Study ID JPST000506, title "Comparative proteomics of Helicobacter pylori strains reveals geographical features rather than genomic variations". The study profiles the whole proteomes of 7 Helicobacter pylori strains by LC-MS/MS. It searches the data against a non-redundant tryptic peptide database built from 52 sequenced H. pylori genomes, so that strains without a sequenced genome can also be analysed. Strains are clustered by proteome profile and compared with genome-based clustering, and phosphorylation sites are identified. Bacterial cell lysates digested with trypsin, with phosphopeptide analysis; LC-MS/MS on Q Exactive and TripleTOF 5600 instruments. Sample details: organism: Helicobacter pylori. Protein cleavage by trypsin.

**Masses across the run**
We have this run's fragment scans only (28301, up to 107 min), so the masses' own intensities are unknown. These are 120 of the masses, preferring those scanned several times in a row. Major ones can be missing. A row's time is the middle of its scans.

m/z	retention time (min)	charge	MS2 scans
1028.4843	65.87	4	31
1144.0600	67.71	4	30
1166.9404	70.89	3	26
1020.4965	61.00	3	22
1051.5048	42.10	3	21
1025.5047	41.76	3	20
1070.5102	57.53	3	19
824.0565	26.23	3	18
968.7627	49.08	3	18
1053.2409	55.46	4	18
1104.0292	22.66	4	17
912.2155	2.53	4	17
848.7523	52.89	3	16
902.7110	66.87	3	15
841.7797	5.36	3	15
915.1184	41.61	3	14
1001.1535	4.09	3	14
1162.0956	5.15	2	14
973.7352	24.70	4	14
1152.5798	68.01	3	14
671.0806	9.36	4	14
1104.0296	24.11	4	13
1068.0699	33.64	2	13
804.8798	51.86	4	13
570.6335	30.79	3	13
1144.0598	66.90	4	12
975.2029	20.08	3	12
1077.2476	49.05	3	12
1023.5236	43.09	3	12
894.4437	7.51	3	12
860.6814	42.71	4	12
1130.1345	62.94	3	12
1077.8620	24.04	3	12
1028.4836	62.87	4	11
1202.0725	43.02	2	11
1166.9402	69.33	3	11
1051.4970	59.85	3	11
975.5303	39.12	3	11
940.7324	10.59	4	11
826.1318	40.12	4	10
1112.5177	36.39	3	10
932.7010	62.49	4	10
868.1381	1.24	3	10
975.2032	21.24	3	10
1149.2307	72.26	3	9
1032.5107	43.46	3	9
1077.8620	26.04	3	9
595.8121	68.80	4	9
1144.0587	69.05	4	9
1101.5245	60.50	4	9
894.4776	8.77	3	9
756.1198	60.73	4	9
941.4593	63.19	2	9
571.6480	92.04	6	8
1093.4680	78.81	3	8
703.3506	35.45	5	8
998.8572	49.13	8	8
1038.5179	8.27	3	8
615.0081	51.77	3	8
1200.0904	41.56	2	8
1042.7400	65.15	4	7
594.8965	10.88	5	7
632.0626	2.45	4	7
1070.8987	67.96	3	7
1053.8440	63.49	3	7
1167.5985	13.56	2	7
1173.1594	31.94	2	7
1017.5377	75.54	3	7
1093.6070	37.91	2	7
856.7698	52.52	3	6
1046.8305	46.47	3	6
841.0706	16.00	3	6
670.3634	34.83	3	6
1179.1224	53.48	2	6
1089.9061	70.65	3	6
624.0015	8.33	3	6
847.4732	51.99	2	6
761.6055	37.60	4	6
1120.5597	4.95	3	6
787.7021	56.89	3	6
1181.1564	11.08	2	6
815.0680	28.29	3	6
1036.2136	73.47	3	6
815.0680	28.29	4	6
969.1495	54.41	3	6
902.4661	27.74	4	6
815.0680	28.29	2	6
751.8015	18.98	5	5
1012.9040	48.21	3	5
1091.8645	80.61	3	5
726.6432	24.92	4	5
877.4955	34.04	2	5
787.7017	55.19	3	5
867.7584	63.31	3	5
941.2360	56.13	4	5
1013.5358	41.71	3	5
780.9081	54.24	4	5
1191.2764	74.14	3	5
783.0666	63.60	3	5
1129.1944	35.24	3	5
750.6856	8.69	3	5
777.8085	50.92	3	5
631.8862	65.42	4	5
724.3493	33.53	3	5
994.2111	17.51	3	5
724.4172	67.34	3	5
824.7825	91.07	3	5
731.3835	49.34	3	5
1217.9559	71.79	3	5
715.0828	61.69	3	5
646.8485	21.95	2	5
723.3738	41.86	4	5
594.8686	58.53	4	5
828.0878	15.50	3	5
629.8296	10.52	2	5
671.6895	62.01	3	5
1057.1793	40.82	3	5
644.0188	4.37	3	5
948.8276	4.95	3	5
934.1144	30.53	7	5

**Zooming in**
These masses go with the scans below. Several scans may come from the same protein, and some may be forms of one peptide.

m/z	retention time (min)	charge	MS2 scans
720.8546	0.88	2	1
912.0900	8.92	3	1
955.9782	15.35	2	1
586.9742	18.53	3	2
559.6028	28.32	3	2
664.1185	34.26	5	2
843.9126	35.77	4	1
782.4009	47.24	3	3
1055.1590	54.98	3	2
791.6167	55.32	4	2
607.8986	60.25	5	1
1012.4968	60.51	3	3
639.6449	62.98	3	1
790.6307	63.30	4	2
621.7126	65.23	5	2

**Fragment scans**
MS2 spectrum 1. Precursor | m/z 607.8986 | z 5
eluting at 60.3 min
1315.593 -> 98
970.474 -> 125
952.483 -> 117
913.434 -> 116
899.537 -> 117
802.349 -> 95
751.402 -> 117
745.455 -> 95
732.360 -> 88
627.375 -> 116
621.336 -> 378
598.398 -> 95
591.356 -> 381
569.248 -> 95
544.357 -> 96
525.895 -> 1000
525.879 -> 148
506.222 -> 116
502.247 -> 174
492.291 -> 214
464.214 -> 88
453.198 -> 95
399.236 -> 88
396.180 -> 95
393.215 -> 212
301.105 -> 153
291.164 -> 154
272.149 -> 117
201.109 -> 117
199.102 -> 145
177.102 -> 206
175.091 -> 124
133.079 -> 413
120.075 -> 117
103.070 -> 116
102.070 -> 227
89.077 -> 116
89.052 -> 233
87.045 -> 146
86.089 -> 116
Candidate peptides: {"GLSAISLSTDTSALTAIANDYGYEEVFAR": "30%", "GLSALSLSTDTSALTAIANDYGYEEVFAR": "30%"}
Protein: Phosphoheptose isomerase (gmhA1, A0AAD1DC67), if the peptide is right
Peak assignments, assuming the first:
1315.593 -> 98 (n/a)
970.474 -> 125 (y8)
952.483 -> 117 (n/a)
913.434 -> 116 (y7)
899.537 -> 117 (n/a)
802.349 -> 95 (n/a)
751.402 -> 117 (n/a)
745.455 -> 95 (n/a)
732.360 -> 88 (y6-H2O)
627.375 -> 116 (n/a)
621.336 -> 378 (y5)
598.398 -> 95 (n/a)
591.356 -> 381 (n/a)
569.248 -> 95 (n/a)
544.357 -> 96 (n/a)
525.895 -> 1000 (n/a)
525.879 -> 148 (n/a)
506.222 -> 116 (n/a)
502.247 -> 174 (n/a)
492.291 -> 214 (y4)
464.214 -> 88 (n/a)
453.198 -> 95 (n/a)
399.236 -> 88 (n/a)
396.180 -> 95 (n/a)
393.215 -> 212 (n/a)
301.105 -> 153 (n/a)
291.164 -> 154 (n/a)
272.149 -> 117 (n/a)
201.109 -> 117 (n/a)
199.102 -> 145 (n/a)
177.102 -> 206 (n/a)
175.091 -> 124 (n/a)
133.079 -> 413 (n/a)
120.075 -> 117 (n/a)
103.070 -> 116 (n/a)
102.070 -> 227 (n/a)
89.077 -> 116 (n/a)
89.052 -> 233 (n/a)
87.045 -> 146 (n/a)
86.089 -> 116 (n/a)

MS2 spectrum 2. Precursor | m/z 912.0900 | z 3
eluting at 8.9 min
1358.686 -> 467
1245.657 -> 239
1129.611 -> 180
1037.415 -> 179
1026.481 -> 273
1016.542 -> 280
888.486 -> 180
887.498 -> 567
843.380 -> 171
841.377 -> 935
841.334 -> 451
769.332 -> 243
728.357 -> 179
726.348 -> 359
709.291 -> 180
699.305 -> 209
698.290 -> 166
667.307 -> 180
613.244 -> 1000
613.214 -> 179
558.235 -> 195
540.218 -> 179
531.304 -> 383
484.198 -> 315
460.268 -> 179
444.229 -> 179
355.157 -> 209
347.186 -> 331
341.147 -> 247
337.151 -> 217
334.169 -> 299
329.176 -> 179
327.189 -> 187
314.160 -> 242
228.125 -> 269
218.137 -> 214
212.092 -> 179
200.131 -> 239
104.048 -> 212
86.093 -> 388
Candidate peptides: {"(ac)-MTQEELDALMNDGDLENLEALEAK": "90%"}
Protein: a variant or close relative of Protein phosphatase CheZ (cheZ, O24976)
Peak assignments:
1358.686 -> 467 (n/a)
1245.657 -> 239 (n/a)
1129.611 -> 180 (y10)
1037.415 -> 179 (n/a)
1026.481 -> 273 (n/a)
1016.542 -> 280 (y9)
888.486 -> 180 (n/a)
887.498 -> 567 (y8)
843.380 -> 171 (n/a)
841.377 -> 935 (n/a)
841.334 -> 451 (n/a)
769.332 -> 243 (n/a)
728.357 -> 179 (n/a)
726.348 -> 359 (n/a)
709.291 -> 180 (n/a)
699.305 -> 209 (n/a)
698.290 -> 166 (n/a)
667.307 -> 180 (n/a)
613.244 -> 1000 (n/a)
613.214 -> 179 (n/a)
558.235 -> 195 (n/a)
540.218 -> 179 (n/a)
531.304 -> 383 (y5)
484.198 -> 315 (n/a)
460.268 -> 179 (y4)
444.229 -> 179 (n/a)
355.157 -> 209 (n/a)
347.186 -> 331 (y3)
341.147 -> 247 (n/a)
337.151 -> 217 (n/a)
334.169 -> 299 (n/a)
329.176 -> 179 (y3-H2O)
327.189 -> 187 (n/a)
314.160 -> 242 (n/a)
228.125 -> 269 (n/a)
218.137 -> 214 (n/a)
212.092 -> 179 (n/a)
200.131 -> 239 (n/a)
104.048 -> 212 (n/a)
86.093 -> 388 (immonium L/I)

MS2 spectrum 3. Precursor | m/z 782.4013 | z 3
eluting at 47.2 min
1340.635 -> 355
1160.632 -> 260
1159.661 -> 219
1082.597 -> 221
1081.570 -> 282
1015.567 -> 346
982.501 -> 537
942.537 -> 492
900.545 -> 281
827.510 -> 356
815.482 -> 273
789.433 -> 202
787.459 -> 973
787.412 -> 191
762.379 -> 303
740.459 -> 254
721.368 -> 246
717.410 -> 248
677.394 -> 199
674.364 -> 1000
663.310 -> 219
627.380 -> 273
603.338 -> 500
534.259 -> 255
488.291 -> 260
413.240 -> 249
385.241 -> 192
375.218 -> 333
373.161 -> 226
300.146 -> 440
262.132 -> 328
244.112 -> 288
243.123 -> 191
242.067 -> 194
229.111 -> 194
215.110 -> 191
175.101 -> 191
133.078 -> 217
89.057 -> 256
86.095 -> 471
Candidate peptides: {"(cam)-IQLDMVSWGVGSDLLADIIDK": "30%"}
Protein: Hop family outer membrane protein HopE (hopE, A0A0L0Q522), if the peptide is right
Peak assignments:
1340.635 -> 355 (n/a)
1160.632 -> 260 (n/a)
1159.661 -> 219 (n/a)
1082.597 -> 221 (n/a)
1081.570 -> 282 (n/a)
1015.567 -> 346 (y9)
982.501 -> 537 (n/a)
942.537 -> 492 (n/a)
900.545 -> 281 (y8)
827.510 -> 356 (n/a)
815.482 -> 273 (n/a)
789.433 -> 202 (n/a)
787.459 -> 973 (y7)
787.412 -> 191 (n/a)
762.379 -> 303 (n/a)
740.459 -> 254 (n/a)
721.368 -> 246 (n/a)
717.410 -> 248 (n/a)
677.394 -> 199 (n/a)
674.364 -> 1000 (y6)
663.310 -> 219 (n/a)
627.380 -> 273 (n/a)
603.338 -> 500 (y5)
534.259 -> 255 (n/a)
488.291 -> 260 (n/a)
413.240 -> 249 (int DLLA)
385.241 -> 192 (n/a)
375.218 -> 333 (y3)
373.161 -> 226 (n/a)
300.146 -> 440 (n/a)
262.132 -> 328 (n/a)
244.112 -> 288 (n/a)
243.123 -> 191 (n/a)
242.067 -> 194 (n/a)
229.111 -> 194 (n/a)
215.110 -> 191 (n/a)
175.101 -> 191 (n/a)
133.078 -> 217 (n/a)
89.057 -> 256 (n/a)
86.095 -> 471 (immonium L/I)

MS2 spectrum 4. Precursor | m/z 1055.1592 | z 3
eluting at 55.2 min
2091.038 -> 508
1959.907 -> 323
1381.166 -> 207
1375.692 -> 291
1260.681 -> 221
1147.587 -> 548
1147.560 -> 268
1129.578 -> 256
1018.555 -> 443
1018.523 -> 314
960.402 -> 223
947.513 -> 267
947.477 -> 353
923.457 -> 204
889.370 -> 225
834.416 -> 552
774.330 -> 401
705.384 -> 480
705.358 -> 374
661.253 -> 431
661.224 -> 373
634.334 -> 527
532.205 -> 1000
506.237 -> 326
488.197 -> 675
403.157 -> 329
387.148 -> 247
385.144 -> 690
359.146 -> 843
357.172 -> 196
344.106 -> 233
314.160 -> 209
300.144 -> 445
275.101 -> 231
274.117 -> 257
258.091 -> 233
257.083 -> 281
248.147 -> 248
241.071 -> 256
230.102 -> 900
Candidate peptides: {"(ac)-MTQEELDALMNGGDLENLEALEAKEETK": "99%"}
Protein: a variant or close relative of Protein phosphatase CheZ (cheZ, O24976)
Peak assignments:
2091.038 -> 508 (n/a)
1959.907 -> 323 (n/a)
1381.166 -> 207 (y25²⁺)
1375.692 -> 291 (n/a)
1260.681 -> 221 (y11)
1147.587 -> 548 (y10)
1147.560 -> 268 (n/a)
1129.578 -> 256 (y10-H2O)
1018.555 -> 443 (y9)
1018.523 -> 314 (n/a)
960.402 -> 223 (b8)
947.513 -> 267 (y8)
947.477 -> 353 (n/a)
923.457 -> 204 (y17²⁺)
889.370 -> 225 (b7)
834.416 -> 552 (y7)
774.330 -> 401 (b6)
705.384 -> 480 (y6)
705.358 -> 374 (n/a)
661.253 -> 431 (b5)
661.224 -> 373 (n/a)
634.334 -> 527 (y5)
532.205 -> 1000 (b4)
506.237 -> 326 (y4)
488.197 -> 675 (int TQEE)
403.157 -> 329 (b3)
387.148 -> 247 (n/a)
385.144 -> 690 (n/a)
359.146 -> 843 (n/a)
357.172 -> 196 (n/a)
344.106 -> 233 (n/a)
314.160 -> 209 (n/a)
300.144 -> 445 (n/a)
275.101 -> 231 (b2)
274.117 -> 257 (n/a)
258.091 -> 233 (n/a)
257.083 -> 281 (n/a)
248.147 -> 248 (n/a)
241.071 -> 256 (n/a)
230.102 -> 900 (n/a)

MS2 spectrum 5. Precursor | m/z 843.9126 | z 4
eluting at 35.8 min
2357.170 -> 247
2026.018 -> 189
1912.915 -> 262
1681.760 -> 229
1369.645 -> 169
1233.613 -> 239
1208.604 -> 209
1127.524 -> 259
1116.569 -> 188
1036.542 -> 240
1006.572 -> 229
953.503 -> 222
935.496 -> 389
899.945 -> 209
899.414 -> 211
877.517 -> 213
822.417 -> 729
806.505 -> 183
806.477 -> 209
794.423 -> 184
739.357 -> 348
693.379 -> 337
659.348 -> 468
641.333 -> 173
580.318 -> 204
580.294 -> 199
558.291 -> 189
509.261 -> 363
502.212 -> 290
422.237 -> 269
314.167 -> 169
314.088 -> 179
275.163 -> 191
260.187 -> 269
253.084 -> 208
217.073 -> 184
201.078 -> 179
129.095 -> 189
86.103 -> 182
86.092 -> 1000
Candidate peptides: {"(cam)-RVSSATYITGDDDKDLASADDIEALIASFGAK": "40%"}
Protein: a variant or close relative of Protein phosphatase CheZ (cheZ, O24976), if the peptide is right
Peak assignments:
2357.170 -> 247 (n/a)
2026.018 -> 189 (n/a)
1912.915 -> 262 (n/a)
1681.760 -> 229 (b15)
1369.645 -> 169 (n/a)
1233.613 -> 239 (n/a)
1208.604 -> 209 (b11)
1127.524 -> 259 (b21²⁺)
1116.569 -> 188 (n/a)
1036.542 -> 240 (b9)
1006.572 -> 229 (y10)
953.503 -> 222 (n/a)
935.496 -> 389 (b8)
899.945 -> 209 (n/a)
899.414 -> 211 (n/a)
877.517 -> 213 (y9)
822.417 -> 729 (b7)
806.505 -> 183 (n/a)
806.477 -> 209 (y8)
794.423 -> 184 (n/a)
739.357 -> 348 (n/a)
693.379 -> 337 (y7)
659.348 -> 468 (b6)
641.333 -> 173 (b6-H2O)
580.318 -> 204 (y6)
580.294 -> 199 (n/a)
558.291 -> 189 (b5)
509.261 -> 363 (n/a)
502.212 -> 290 (n/a)
422.237 -> 269 (y4)
314.167 -> 169 (n/a)
314.088 -> 179 (n/a)
275.163 -> 191 (n/a)
260.187 -> 269 (n/a)
253.084 -> 208 (n/a)
217.073 -> 184 (n/a)
201.078 -> 179 (n/a)
129.095 -> 189 (n/a)
86.103 -> 182 (n/a)
86.092 -> 1000 (n/a)

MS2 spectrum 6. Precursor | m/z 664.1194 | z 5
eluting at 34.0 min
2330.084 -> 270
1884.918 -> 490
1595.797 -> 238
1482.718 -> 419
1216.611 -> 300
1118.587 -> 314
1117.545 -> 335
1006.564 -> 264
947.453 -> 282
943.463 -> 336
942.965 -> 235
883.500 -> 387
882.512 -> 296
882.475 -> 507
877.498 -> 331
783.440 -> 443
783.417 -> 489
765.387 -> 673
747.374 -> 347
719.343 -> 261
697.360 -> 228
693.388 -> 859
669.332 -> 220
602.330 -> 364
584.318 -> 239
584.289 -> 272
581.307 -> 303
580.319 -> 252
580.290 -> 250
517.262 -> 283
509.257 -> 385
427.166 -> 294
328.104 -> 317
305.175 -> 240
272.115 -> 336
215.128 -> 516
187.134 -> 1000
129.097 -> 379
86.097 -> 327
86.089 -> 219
Candidate peptides: {"RVSSATYITGDDDKDLASADDIEALIASFGAK as its M+1 isotope": "60%"}
Protein: a variant or close relative of Protein phosphatase CheZ (cheZ, O24976), if the peptide is right
Peak assignments:
2330.084 -> 270 (n/a)
1884.918 -> 490 (n/a)
1595.797 -> 238 (n/a)
1482.718 -> 419 (n/a)
1216.611 -> 300 (n/a)
1118.587 -> 314 (n/a)
1117.545 -> 335 (n/a)
1006.564 -> 264 (y10)
947.453 -> 282 (n/a)
943.463 -> 336 (n/a)
942.965 -> 235 (n/a)
883.500 -> 387 (n/a)
882.512 -> 296 (n/a)
882.475 -> 507 (n/a)
877.498 -> 331 (y9)
783.440 -> 443 (n/a)
783.417 -> 489 (n/a)
765.387 -> 673 (b7)
747.374 -> 347 (b7-H2O)
719.343 -> 261 (n/a)
697.360 -> 228 (n/a)
693.388 -> 859 (y7)
669.332 -> 220 (n/a)
602.330 -> 364 (b6)
584.318 -> 239 (b6-H2O)
584.289 -> 272 (n/a)
581.307 -> 303 (n/a)
580.319 -> 252 (y6)
580.290 -> 250 (n/a)
517.262 -> 283 (n/a)
509.257 -> 385 (n/a)
427.166 -> 294 (n/a)
328.104 -> 317 (n/a)
305.175 -> 240 (n/a)
272.115 -> 336 (n/a)
215.128 -> 516 (n/a)
187.134 -> 1000 (n/a)
129.097 -> 379 (n/a)
86.097 -> 327 (immonium L/I)
86.089 -> 219 (n/a)

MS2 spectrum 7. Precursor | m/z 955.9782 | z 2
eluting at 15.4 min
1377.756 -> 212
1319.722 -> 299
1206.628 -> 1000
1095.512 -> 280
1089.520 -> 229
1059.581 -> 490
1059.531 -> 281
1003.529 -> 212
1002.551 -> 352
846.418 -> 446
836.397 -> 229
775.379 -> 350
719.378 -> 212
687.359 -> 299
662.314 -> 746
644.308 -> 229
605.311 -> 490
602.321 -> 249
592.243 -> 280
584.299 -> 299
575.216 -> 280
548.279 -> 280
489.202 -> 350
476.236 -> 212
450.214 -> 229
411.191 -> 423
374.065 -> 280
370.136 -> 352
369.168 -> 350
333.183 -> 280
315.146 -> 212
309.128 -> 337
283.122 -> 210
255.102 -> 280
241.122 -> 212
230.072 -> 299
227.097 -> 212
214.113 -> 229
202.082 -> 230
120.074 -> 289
Candidate peptides: {"DNASFGIFGGVAIGGNTWK": "90%"}
Protein: Hop family outer membrane protein HopE (hopE, A0A0L0Q522)
Peak assignments:
1377.756 -> 212 (n/a)
1319.722 -> 299 (y13)
1206.628 -> 1000 (y12)
1095.512 -> 280 (n/a)
1089.520 -> 229 (n/a)
1059.581 -> 490 (y11)
1059.531 -> 281 (n/a)
1003.529 -> 212 (n/a)
1002.551 -> 352 (y10)
846.418 -> 446 (n/a)
836.397 -> 229 (n/a)
775.379 -> 350 (n/a)
719.378 -> 212 (n/a)
687.359 -> 299 (n/a)
662.314 -> 746 (y6)
644.308 -> 229 (y6-H2O)
605.311 -> 490 (y5)
602.321 -> 249 (n/a)
592.243 -> 280 (b6)
584.299 -> 299 (n/a)
575.216 -> 280 (b6-NH3)
548.279 -> 280 (y4)
489.202 -> 350 (n/a)
476.236 -> 212 (n/a)
450.214 -> 229 (n/a)
411.191 -> 423 (n/a)
374.065 -> 280 (n/a)
370.136 -> 352 (b4-H2O)
369.168 -> 350 (n/a)
333.183 -> 280 (n/a)
315.146 -> 212 (n/a)
309.128 -> 337 (n/a)
283.122 -> 210 (n/a)
255.102 -> 280 (n/a)
241.122 -> 212 (n/a)
230.072 -> 299 (n/a)
227.097 -> 212 (n/a)
214.113 -> 229 (n/a)
202.082 -> 230 (a2)
120.074 -> 289 (n/a)

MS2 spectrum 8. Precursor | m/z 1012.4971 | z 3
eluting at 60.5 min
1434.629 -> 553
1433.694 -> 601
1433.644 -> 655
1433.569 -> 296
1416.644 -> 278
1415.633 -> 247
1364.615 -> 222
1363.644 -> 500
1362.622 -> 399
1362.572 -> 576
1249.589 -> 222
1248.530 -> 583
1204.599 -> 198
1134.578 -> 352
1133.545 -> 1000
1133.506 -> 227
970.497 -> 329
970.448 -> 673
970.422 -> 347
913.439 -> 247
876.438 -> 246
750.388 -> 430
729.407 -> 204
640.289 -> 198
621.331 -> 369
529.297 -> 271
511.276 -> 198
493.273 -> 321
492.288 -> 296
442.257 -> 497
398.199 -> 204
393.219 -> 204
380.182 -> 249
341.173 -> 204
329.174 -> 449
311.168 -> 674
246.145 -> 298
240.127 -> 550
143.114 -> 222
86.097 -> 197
Candidate peptides: {"GLSAISLSTDTSALTAIANDYGYEEVFAR": "50%", "GLSALSLSTDTSALTAIANDYGYEEVFAR": "50%"}
Protein: Phosphoheptose isomerase (gmhA1, A0AAD1DC67)
Peak assignments, assuming the first:
1434.629 -> 553 (n/a)
1433.694 -> 601 (n/a)
1433.644 -> 655 (y12)
1433.569 -> 296 (n/a)
1416.644 -> 278 (y12-H2O+i)
1415.633 -> 247 (y12-H2O)
1364.615 -> 222 (n/a)
1363.644 -> 500 (n/a)
1362.622 -> 399 (n/a)
1362.572 -> 576 (y11)
1249.589 -> 222 (n/a)
1248.530 -> 583 (y10)
1204.599 -> 198 (b13)
1134.578 -> 352 (n/a)
1133.545 -> 1000 (y9)
1133.506 -> 227 (n/a)
970.497 -> 329 (n/a)
970.448 -> 673 (y8)
970.422 -> 347 (n/a)
913.439 -> 247 (y7)
876.438 -> 246 (n/a)
750.388 -> 430 (y6)
729.407 -> 204 (b8)
640.289 -> 198 (n/a)
621.331 -> 369 (y5)
529.297 -> 271 (b6)
511.276 -> 198 (b6-H2O)
493.273 -> 321 (n/a)
492.288 -> 296 (y4)
442.257 -> 497 (b5)
398.199 -> 204 (n/a)
393.219 -> 204 (y3)
380.182 -> 249 (n/a)
341.173 -> 204 (n/a)
329.174 -> 449 (b4)
311.168 -> 674 (y5²⁺)
246.145 -> 298 (n/a)
240.127 -> 550 (b3-H2O)
143.114 -> 222 (a2)
86.097 -> 197 (immonium L/I)

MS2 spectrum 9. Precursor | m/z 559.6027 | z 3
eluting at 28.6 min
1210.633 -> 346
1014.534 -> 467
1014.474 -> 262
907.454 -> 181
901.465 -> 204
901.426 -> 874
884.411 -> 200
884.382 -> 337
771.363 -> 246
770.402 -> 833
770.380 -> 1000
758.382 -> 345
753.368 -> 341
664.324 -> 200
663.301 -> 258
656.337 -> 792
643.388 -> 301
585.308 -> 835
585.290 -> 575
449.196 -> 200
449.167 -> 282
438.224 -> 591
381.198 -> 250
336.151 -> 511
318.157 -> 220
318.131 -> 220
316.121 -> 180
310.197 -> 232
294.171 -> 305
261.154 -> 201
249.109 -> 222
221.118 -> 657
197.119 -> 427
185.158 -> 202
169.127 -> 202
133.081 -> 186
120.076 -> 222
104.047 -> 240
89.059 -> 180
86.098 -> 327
Candidate peptides: {"TFSMPVLMNAFGSFK": "90%"}
Protein: Menaquinone biosynthesis decarboxylase (HK440_05885, A0AAE7AT75)
Peak assignments:
1210.633 -> 346 (y11)
1014.534 -> 467 (n/a)
1014.474 -> 262 (n/a)
907.454 -> 181 (b8)
901.465 -> 204 (n/a)
901.426 -> 874 (y8)
884.411 -> 200 (y8-NH3)
884.382 -> 337 (n/a)
771.363 -> 246 (n/a)
770.402 -> 833 (n/a)
770.380 -> 1000 (y7)
758.382 -> 345 (b7-H2O)
753.368 -> 341 (y7-NH3)
664.324 -> 200 (n/a)
663.301 -> 258 (n/a)
656.337 -> 792 (y6)
643.388 -> 301 (n/a)
585.308 -> 835 (y5)
585.290 -> 575 (n/a)
449.196 -> 200 (n/a)
449.167 -> 282 (n/a)
438.224 -> 591 (n/a)
381.198 -> 250 (n/a)
336.151 -> 511 (b3)
318.157 -> 220 (n/a)
318.131 -> 220 (n/a)
316.121 -> 180 (n/a)
310.197 -> 232 (n/a)
294.171 -> 305 (n/a)
261.154 -> 201 (n/a)
249.109 -> 222 (n/a)
221.118 -> 657 (n/a)
197.119 -> 427 (n/a)
185.158 -> 202 (n/a)
169.127 -> 202 (n/a)
133.081 -> 186 (n/a)
120.076 -> 222 (n/a)
104.047 -> 240 (n/a)
89.059 -> 180 (n/a)
86.098 -> 327 (immonium L/I)

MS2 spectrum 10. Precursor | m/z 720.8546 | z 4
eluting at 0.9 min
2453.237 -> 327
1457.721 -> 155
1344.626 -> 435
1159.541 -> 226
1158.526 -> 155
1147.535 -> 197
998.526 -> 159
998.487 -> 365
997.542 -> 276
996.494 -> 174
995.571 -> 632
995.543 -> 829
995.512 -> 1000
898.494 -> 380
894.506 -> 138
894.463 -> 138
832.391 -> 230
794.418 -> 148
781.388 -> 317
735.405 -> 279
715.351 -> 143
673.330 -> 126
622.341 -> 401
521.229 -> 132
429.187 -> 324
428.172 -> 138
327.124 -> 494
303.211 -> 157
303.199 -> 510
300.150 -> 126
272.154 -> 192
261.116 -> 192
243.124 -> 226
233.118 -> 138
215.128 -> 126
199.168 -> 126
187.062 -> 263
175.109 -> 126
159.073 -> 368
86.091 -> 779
Candidate peptides: {"DAIEWC(cam)GFRPLTPNDIPYLGFDKR": "90%"}
Protein: Oxidoreductase (AA973_04290, A0A1A9HB94)
Peak assignments:
2453.237 -> 327 (n/a)
1457.721 -> 155 (n/a)
1344.626 -> 435 (b23-H2O²⁺)
1159.541 -> 226 (n/a)
1158.526 -> 155 (n/a)
1147.535 -> 197 (n/a)
998.526 -> 159 (n/a)
998.487 -> 365 (n/a)
997.542 -> 276 (n/a)
996.494 -> 174 (n/a)
995.571 -> 632 (n/a)
995.543 -> 829 (y8)
995.512 -> 1000 (n/a)
898.494 -> 380 (y7)
894.506 -> 138 (n/a)
894.463 -> 138 (n/a)
832.391 -> 230 (n/a)
794.418 -> 148 (n/a)
781.388 -> 317 (n/a)
735.405 -> 279 (y6)
715.351 -> 143 (b12-NH3²⁺)
673.330 -> 126 (b11²⁺)
622.341 -> 401 (y5)
521.229 -> 132 (n/a)
429.187 -> 324 (n/a)
428.172 -> 138 (n/a)
327.124 -> 494 (n/a)
303.211 -> 157 (y2)
303.199 -> 510 (n/a)
300.150 -> 126 (b3)
272.154 -> 192 (n/a)
261.116 -> 192 (n/a)
243.124 -> 226 (n/a)
233.118 -> 138 (n/a)
215.128 -> 126 (n/a)
199.168 -> 126 (n/a)
187.062 -> 263 (n/a)
175.109 -> 126 (n/a)
159.073 -> 368 (n/a)
86.091 -> 779 (n/a)

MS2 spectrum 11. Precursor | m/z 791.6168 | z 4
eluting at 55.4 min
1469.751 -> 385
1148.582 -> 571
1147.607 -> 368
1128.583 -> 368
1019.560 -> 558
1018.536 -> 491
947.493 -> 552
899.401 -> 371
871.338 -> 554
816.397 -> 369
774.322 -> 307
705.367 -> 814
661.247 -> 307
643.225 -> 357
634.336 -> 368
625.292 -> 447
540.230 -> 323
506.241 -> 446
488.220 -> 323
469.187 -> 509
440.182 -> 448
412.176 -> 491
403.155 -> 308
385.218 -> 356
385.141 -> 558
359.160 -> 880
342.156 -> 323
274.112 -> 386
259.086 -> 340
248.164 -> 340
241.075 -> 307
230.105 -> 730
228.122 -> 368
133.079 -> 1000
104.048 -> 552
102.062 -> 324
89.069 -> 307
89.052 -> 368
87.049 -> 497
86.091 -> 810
The same neutral mass as scan 4, in a different charge state and at about the same time. The peaks in common include scan 4's b3, b5, b6, y4, y5, y8, y9 and y10.
Candidate peptides: {"(ac)-MTQEELDALMNGGDLENLEALEAKEETK": "90%"}
Protein: a variant or close relative of Protein phosphatase CheZ (cheZ, O24976)
Peak assignments:
1469.751 -> 385 (n/a)
1148.582 -> 571 (n/a)
1147.607 -> 368 (y10)
1128.583 -> 368 (n/a)
1019.560 -> 558 (n/a)
1018.536 -> 491 (y9)
947.493 -> 552 (y8)
899.401 -> 371 (n/a)
871.338 -> 554 (b7-H2O)
816.397 -> 369 (y7-H2O)
774.322 -> 307 (b6)
705.367 -> 814 (y6)
661.247 -> 307 (b5)
643.225 -> 357 (b5-H2O)
634.336 -> 368 (y5)
625.292 -> 447 (n/a)
540.230 -> 323 (n/a)
506.241 -> 446 (y4)
488.220 -> 323 (n/a)
469.187 -> 509 (n/a)
440.182 -> 448 (n/a)
412.176 -> 491 (n/a)
403.155 -> 308 (b3)
385.218 -> 356 (n/a)
385.141 -> 558 (n/a)
359.160 -> 880 (n/a)
342.156 -> 323 (n/a)
274.112 -> 386 (n/a)
259.086 -> 340 (n/a)
248.164 -> 340 (y2)
241.075 -> 307 (n/a)
230.105 -> 730 (n/a)
228.122 -> 368 (n/a)
133.079 -> 1000 (n/a)
104.048 -> 552 (n/a)
102.062 -> 324 (n/a)
89.069 -> 307 (n/a)
89.052 -> 368 (n/a)
87.049 -> 497 (n/a)
86.091 -> 810 (n/a)

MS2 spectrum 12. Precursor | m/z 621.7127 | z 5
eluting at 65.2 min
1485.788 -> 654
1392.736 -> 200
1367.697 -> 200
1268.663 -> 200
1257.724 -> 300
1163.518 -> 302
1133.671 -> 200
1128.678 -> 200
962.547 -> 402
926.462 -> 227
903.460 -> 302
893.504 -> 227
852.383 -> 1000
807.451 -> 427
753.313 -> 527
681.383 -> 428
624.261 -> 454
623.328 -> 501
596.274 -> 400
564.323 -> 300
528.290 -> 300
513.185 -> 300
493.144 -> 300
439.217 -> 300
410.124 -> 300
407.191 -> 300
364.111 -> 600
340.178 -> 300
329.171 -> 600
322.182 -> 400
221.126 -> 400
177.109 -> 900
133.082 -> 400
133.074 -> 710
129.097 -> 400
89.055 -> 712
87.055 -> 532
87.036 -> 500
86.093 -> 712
Candidate peptides: {"EHDELEVIDTPLEVDLEIAHLAYIEAK": "60%"}
Protein: a variant or close relative of Menaquinone biosynthesis decarboxylase (HK440_05885, A0AAE7AT75), if the peptide is right
Peak assignments:
1485.788 -> 654 (y13)
1392.736 -> 200 (n/a)
1367.697 -> 200 (n/a)
1268.663 -> 200 (n/a)
1257.724 -> 300 (n/a)
1163.518 -> 302 (b10-H2O)
1133.671 -> 200 (n/a)
1128.678 -> 200 (n/a)
962.547 -> 402 (n/a)
926.462 -> 227 (n/a)
903.460 -> 302 (n/a)
893.504 -> 227 (n/a)
852.383 -> 1000 (b7)
807.451 -> 427 (y7)
753.313 -> 527 (b6)
681.383 -> 428 (n/a)
624.261 -> 454 (b5)
623.328 -> 501 (y5)
596.274 -> 400 (n/a)
564.323 -> 300 (n/a)
528.290 -> 300 (n/a)
513.185 -> 300 (n/a)
493.144 -> 300 (n/a)
439.217 -> 300 (n/a)
410.124 -> 300 (n/a)
407.191 -> 300 (n/a)
364.111 -> 600 (n/a)
340.178 -> 300 (n/a)
329.171 -> 600 (n/a)
322.182 -> 400 (n/a)
221.126 -> 400 (n/a)
177.109 -> 900 (n/a)
133.082 -> 400 (n/a)
133.074 -> 710 (n/a)
129.097 -> 400 (n/a)
89.055 -> 712 (n/a)
87.055 -> 532 (n/a)
87.036 -> 500 (n/a)
86.093 -> 712 (n/a)

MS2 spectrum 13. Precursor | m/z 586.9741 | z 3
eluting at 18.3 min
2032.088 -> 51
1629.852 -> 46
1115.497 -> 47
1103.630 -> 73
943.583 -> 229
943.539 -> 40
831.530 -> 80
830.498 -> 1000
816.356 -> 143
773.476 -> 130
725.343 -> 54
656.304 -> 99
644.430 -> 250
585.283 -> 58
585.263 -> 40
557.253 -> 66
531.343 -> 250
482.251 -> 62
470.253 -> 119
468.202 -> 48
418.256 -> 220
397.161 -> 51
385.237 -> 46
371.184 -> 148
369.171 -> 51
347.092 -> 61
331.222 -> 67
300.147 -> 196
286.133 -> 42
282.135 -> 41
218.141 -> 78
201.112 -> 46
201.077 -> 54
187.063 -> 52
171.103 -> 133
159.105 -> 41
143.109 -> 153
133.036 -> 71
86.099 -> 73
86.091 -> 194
Candidate peptides: {"AVEAVDAC(cam)LGEILSLAK": "99%"}
Protein: 2,3-bisphosphoglycerate-independent phosphoglycerate mutase (gpmI, P56196)
Peak assignments:
2032.088 -> 51 (n/a)
1629.852 -> 46 (n/a)
1115.497 -> 47 (b11)
1103.630 -> 73 (y10)
943.583 -> 229 (y9)
943.539 -> 40 (n/a)
831.530 -> 80 (n/a)
830.498 -> 1000 (y8)
816.356 -> 143 (b8)
773.476 -> 130 (y7)
725.343 -> 54 (n/a)
656.304 -> 99 (n/a)
644.430 -> 250 (y6)
585.283 -> 58 (b6)
585.263 -> 40 (n/a)
557.253 -> 66 (n/a)
531.343 -> 250 (y5)
482.251 -> 62 (n/a)
470.253 -> 119 (b5)
468.202 -> 48 (n/a)
418.256 -> 220 (n/a)
397.161 -> 51 (n/a)
385.237 -> 46 (n/a)
371.184 -> 148 (n/a)
369.171 -> 51 (n/a)
347.092 -> 61 (n/a)
331.222 -> 67 (n/a)
300.147 -> 196 (n/a)
286.133 -> 42 (n/a)
282.135 -> 41 (n/a)
218.141 -> 78 (n/a)
201.112 -> 46 (n/a)
201.077 -> 54 (n/a)
187.063 -> 52 (n/a)
171.103 -> 133 (n/a)
159.105 -> 41 (n/a)
143.109 -> 153 (n/a)
133.036 -> 71 (n/a)
86.099 -> 73 (immonium L/I)
86.091 -> 194 (n/a)

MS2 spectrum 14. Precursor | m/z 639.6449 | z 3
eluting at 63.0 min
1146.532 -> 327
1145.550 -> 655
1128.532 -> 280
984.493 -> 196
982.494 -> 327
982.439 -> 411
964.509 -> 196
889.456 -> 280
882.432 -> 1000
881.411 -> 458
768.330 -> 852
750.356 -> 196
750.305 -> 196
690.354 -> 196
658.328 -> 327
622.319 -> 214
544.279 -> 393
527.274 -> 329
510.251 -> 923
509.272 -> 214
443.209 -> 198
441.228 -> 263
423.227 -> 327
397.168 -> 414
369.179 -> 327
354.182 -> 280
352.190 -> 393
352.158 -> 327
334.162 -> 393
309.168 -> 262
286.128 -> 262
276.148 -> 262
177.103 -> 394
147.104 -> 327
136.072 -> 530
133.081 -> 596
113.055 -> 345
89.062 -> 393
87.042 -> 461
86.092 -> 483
Candidate peptides: {"QDGLLMIYTLEESFEK as its M+1 isotope": "70%", "EDGLLMIYTLEESFEK": "15%"}
Protein: Oxidoreductase (AA973_04290, A0A1A9HB94), if the peptide is right
Peak assignments, assuming the first:
1146.532 -> 327 (n/a)
1145.550 -> 655 (y9)
1128.532 -> 280 (y9-NH3)
984.493 -> 196 (n/a)
982.494 -> 327 (n/a)
982.439 -> 411 (n/a)
964.509 -> 196 (n/a)
889.456 -> 280 (n/a)
882.432 -> 1000 (n/a)
881.411 -> 458 (y7)
768.330 -> 852 (y6)
750.356 -> 196 (n/a)
750.305 -> 196 (n/a)
690.354 -> 196 (n/a)
658.328 -> 327 (b6)
622.319 -> 214 (n/a)
544.279 -> 393 (n/a)
527.274 -> 329 (b5)
510.251 -> 923 (y4)
509.272 -> 214 (b5-H2O)
443.209 -> 198 (n/a)
441.228 -> 263 (n/a)
423.227 -> 327 (y3)
397.168 -> 414 (b4-NH3)
369.179 -> 327 (n/a)
354.182 -> 280 (n/a)
352.190 -> 393 (n/a)
352.158 -> 327 (n/a)
334.162 -> 393 (n/a)
309.168 -> 262 (n/a)
286.128 -> 262 (n/a)
276.148 -> 262 (y2)
177.103 -> 394 (n/a)
147.104 -> 327 (n/a)
136.072 -> 530 (immonium Y)
133.081 -> 596 (n/a)
113.055 -> 345 (n/a)
89.062 -> 393 (n/a)
87.042 -> 461 (n/a)
86.092 -> 483 (n/a)

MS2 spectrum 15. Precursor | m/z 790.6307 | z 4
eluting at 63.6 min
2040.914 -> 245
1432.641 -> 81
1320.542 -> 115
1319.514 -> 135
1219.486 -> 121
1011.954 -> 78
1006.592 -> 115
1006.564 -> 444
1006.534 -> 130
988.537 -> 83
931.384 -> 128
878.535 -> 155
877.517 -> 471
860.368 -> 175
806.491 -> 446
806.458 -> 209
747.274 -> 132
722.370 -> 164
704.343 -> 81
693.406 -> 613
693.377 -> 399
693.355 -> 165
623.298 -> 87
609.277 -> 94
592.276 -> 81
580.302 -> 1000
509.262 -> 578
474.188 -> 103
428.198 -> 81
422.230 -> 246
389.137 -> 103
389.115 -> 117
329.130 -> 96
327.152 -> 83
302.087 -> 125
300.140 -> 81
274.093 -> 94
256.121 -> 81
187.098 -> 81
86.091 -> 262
Candidate peptides: {"VSSATYITGDDDKDLASADDIEALIASFGAK": "90%"}
Protein: a variant or close relative of Protein phosphatase CheZ (cheZ, O24976)
Peak assignments:
2040.914 -> 245 (b20)
1432.641 -> 81 (n/a)
1320.542 -> 115 (n/a)
1319.514 -> 135 (n/a)
1219.486 -> 121 (n/a)
1011.954 -> 78 (b20-H2O²⁺)
1006.592 -> 115 (n/a)
1006.564 -> 444 (y10)
1006.534 -> 130 (n/a)
988.537 -> 83 (y10-H2O)
931.384 -> 128 (n/a)
878.535 -> 155 (n/a)
877.517 -> 471 (y9)
860.368 -> 175 (n/a)
806.491 -> 446 (y8)
806.458 -> 209 (n/a)
747.274 -> 132 (n/a)
722.370 -> 164 (b7)
704.343 -> 81 (n/a)
693.406 -> 613 (y7)
693.377 -> 399 (n/a)
693.355 -> 165 (n/a)
623.298 -> 87 (n/a)
609.277 -> 94 (b6)
592.276 -> 81 (n/a)
580.302 -> 1000 (y6)
509.262 -> 578 (y5)
474.188 -> 103 (int DDDK)
428.198 -> 81 (n/a)
422.230 -> 246 (n/a)
389.137 -> 103 (n/a)
389.115 -> 117 (n/a)
329.130 -> 96 (n/a)
327.152 -> 83 (n/a)
302.087 -> 125 (n/a)
300.140 -> 81 (n/a)
274.093 -> 94 (n/a)
256.121 -> 81 (n/a)
187.098 -> 81 (n/a)
86.091 -> 262 (n/a)

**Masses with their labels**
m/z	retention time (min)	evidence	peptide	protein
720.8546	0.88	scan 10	DAIEWC(cam)GFRPLTPNDIPYLGFDKR	Oxidoreductase (A0A1A9HB94)
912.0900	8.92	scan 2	(ac)-MTQEELDALMNDGDLENLEALEAK	a variant or close relative of cheZ
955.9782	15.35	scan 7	DNASFGIFGGVAIGGNTWK	hopE
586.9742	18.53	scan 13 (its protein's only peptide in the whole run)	AVEAVDAC(cam)LGEILSLAK	gpmI (rests on one peptide)
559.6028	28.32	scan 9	TFSMPVLMNAFGSFK	Menaquinone biosynthesis decarboxylase (A0AAE7AT75)
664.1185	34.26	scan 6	RVSSATYITGDDDKDLASADDIEALIASFGAK as its M+1 isotope (uncertain)	a variant or close relative of cheZ, if the peptide is right
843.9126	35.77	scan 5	(cam)-RVSSATYITGDDDKDLASADDIEALIASFGAK (only a guess)	a variant or close relative of cheZ, if the peptide is right
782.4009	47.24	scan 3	(cam)-IQLDMVSWGVGSDLLADIIDK (only a guess)	hopE, if the peptide is right
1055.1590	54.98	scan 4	(ac)-MTQEELDALMNGGDLENLEALEAKEETK	a variant or close relative of cheZ
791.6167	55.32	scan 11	(ac)-MTQEELDALMNGGDLENLEALEAKEETK	a variant or close relative of cheZ
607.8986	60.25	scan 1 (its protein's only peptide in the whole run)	GLSAISLSTDTSALTAIANDYGYEEVFAR (only a guess)	gmhA1, if the peptide is right (rests on one peptide)
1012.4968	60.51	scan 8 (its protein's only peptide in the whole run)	GLSAISLSTDTSALTAIANDYGYEEVFAR (I or L uncertain)	gmhA1 (rests on one peptide)
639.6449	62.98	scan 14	QDGLLMIYTLEESFEK as its M+1 isotope (uncertain)	Oxidoreductase (A0A1A9HB94), if the peptide is right
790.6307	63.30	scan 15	VSSATYITGDDDKDLASADDIEALIASFGAK	a variant or close relative of cheZ
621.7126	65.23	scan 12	EHDELEVIDTPLEVDLEIAHLAYIEAK (uncertain)	a variant or close relative of Menaquinone biosynthesis decarboxylase (A0AAE7AT75), if the peptide is right

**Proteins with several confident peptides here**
- Scans 2, 4, 11 and 15: 3 peptides of Protein phosphatase CheZ (cheZ, O24976) or of its close relatives. Scans 5 and 6 may belong here too.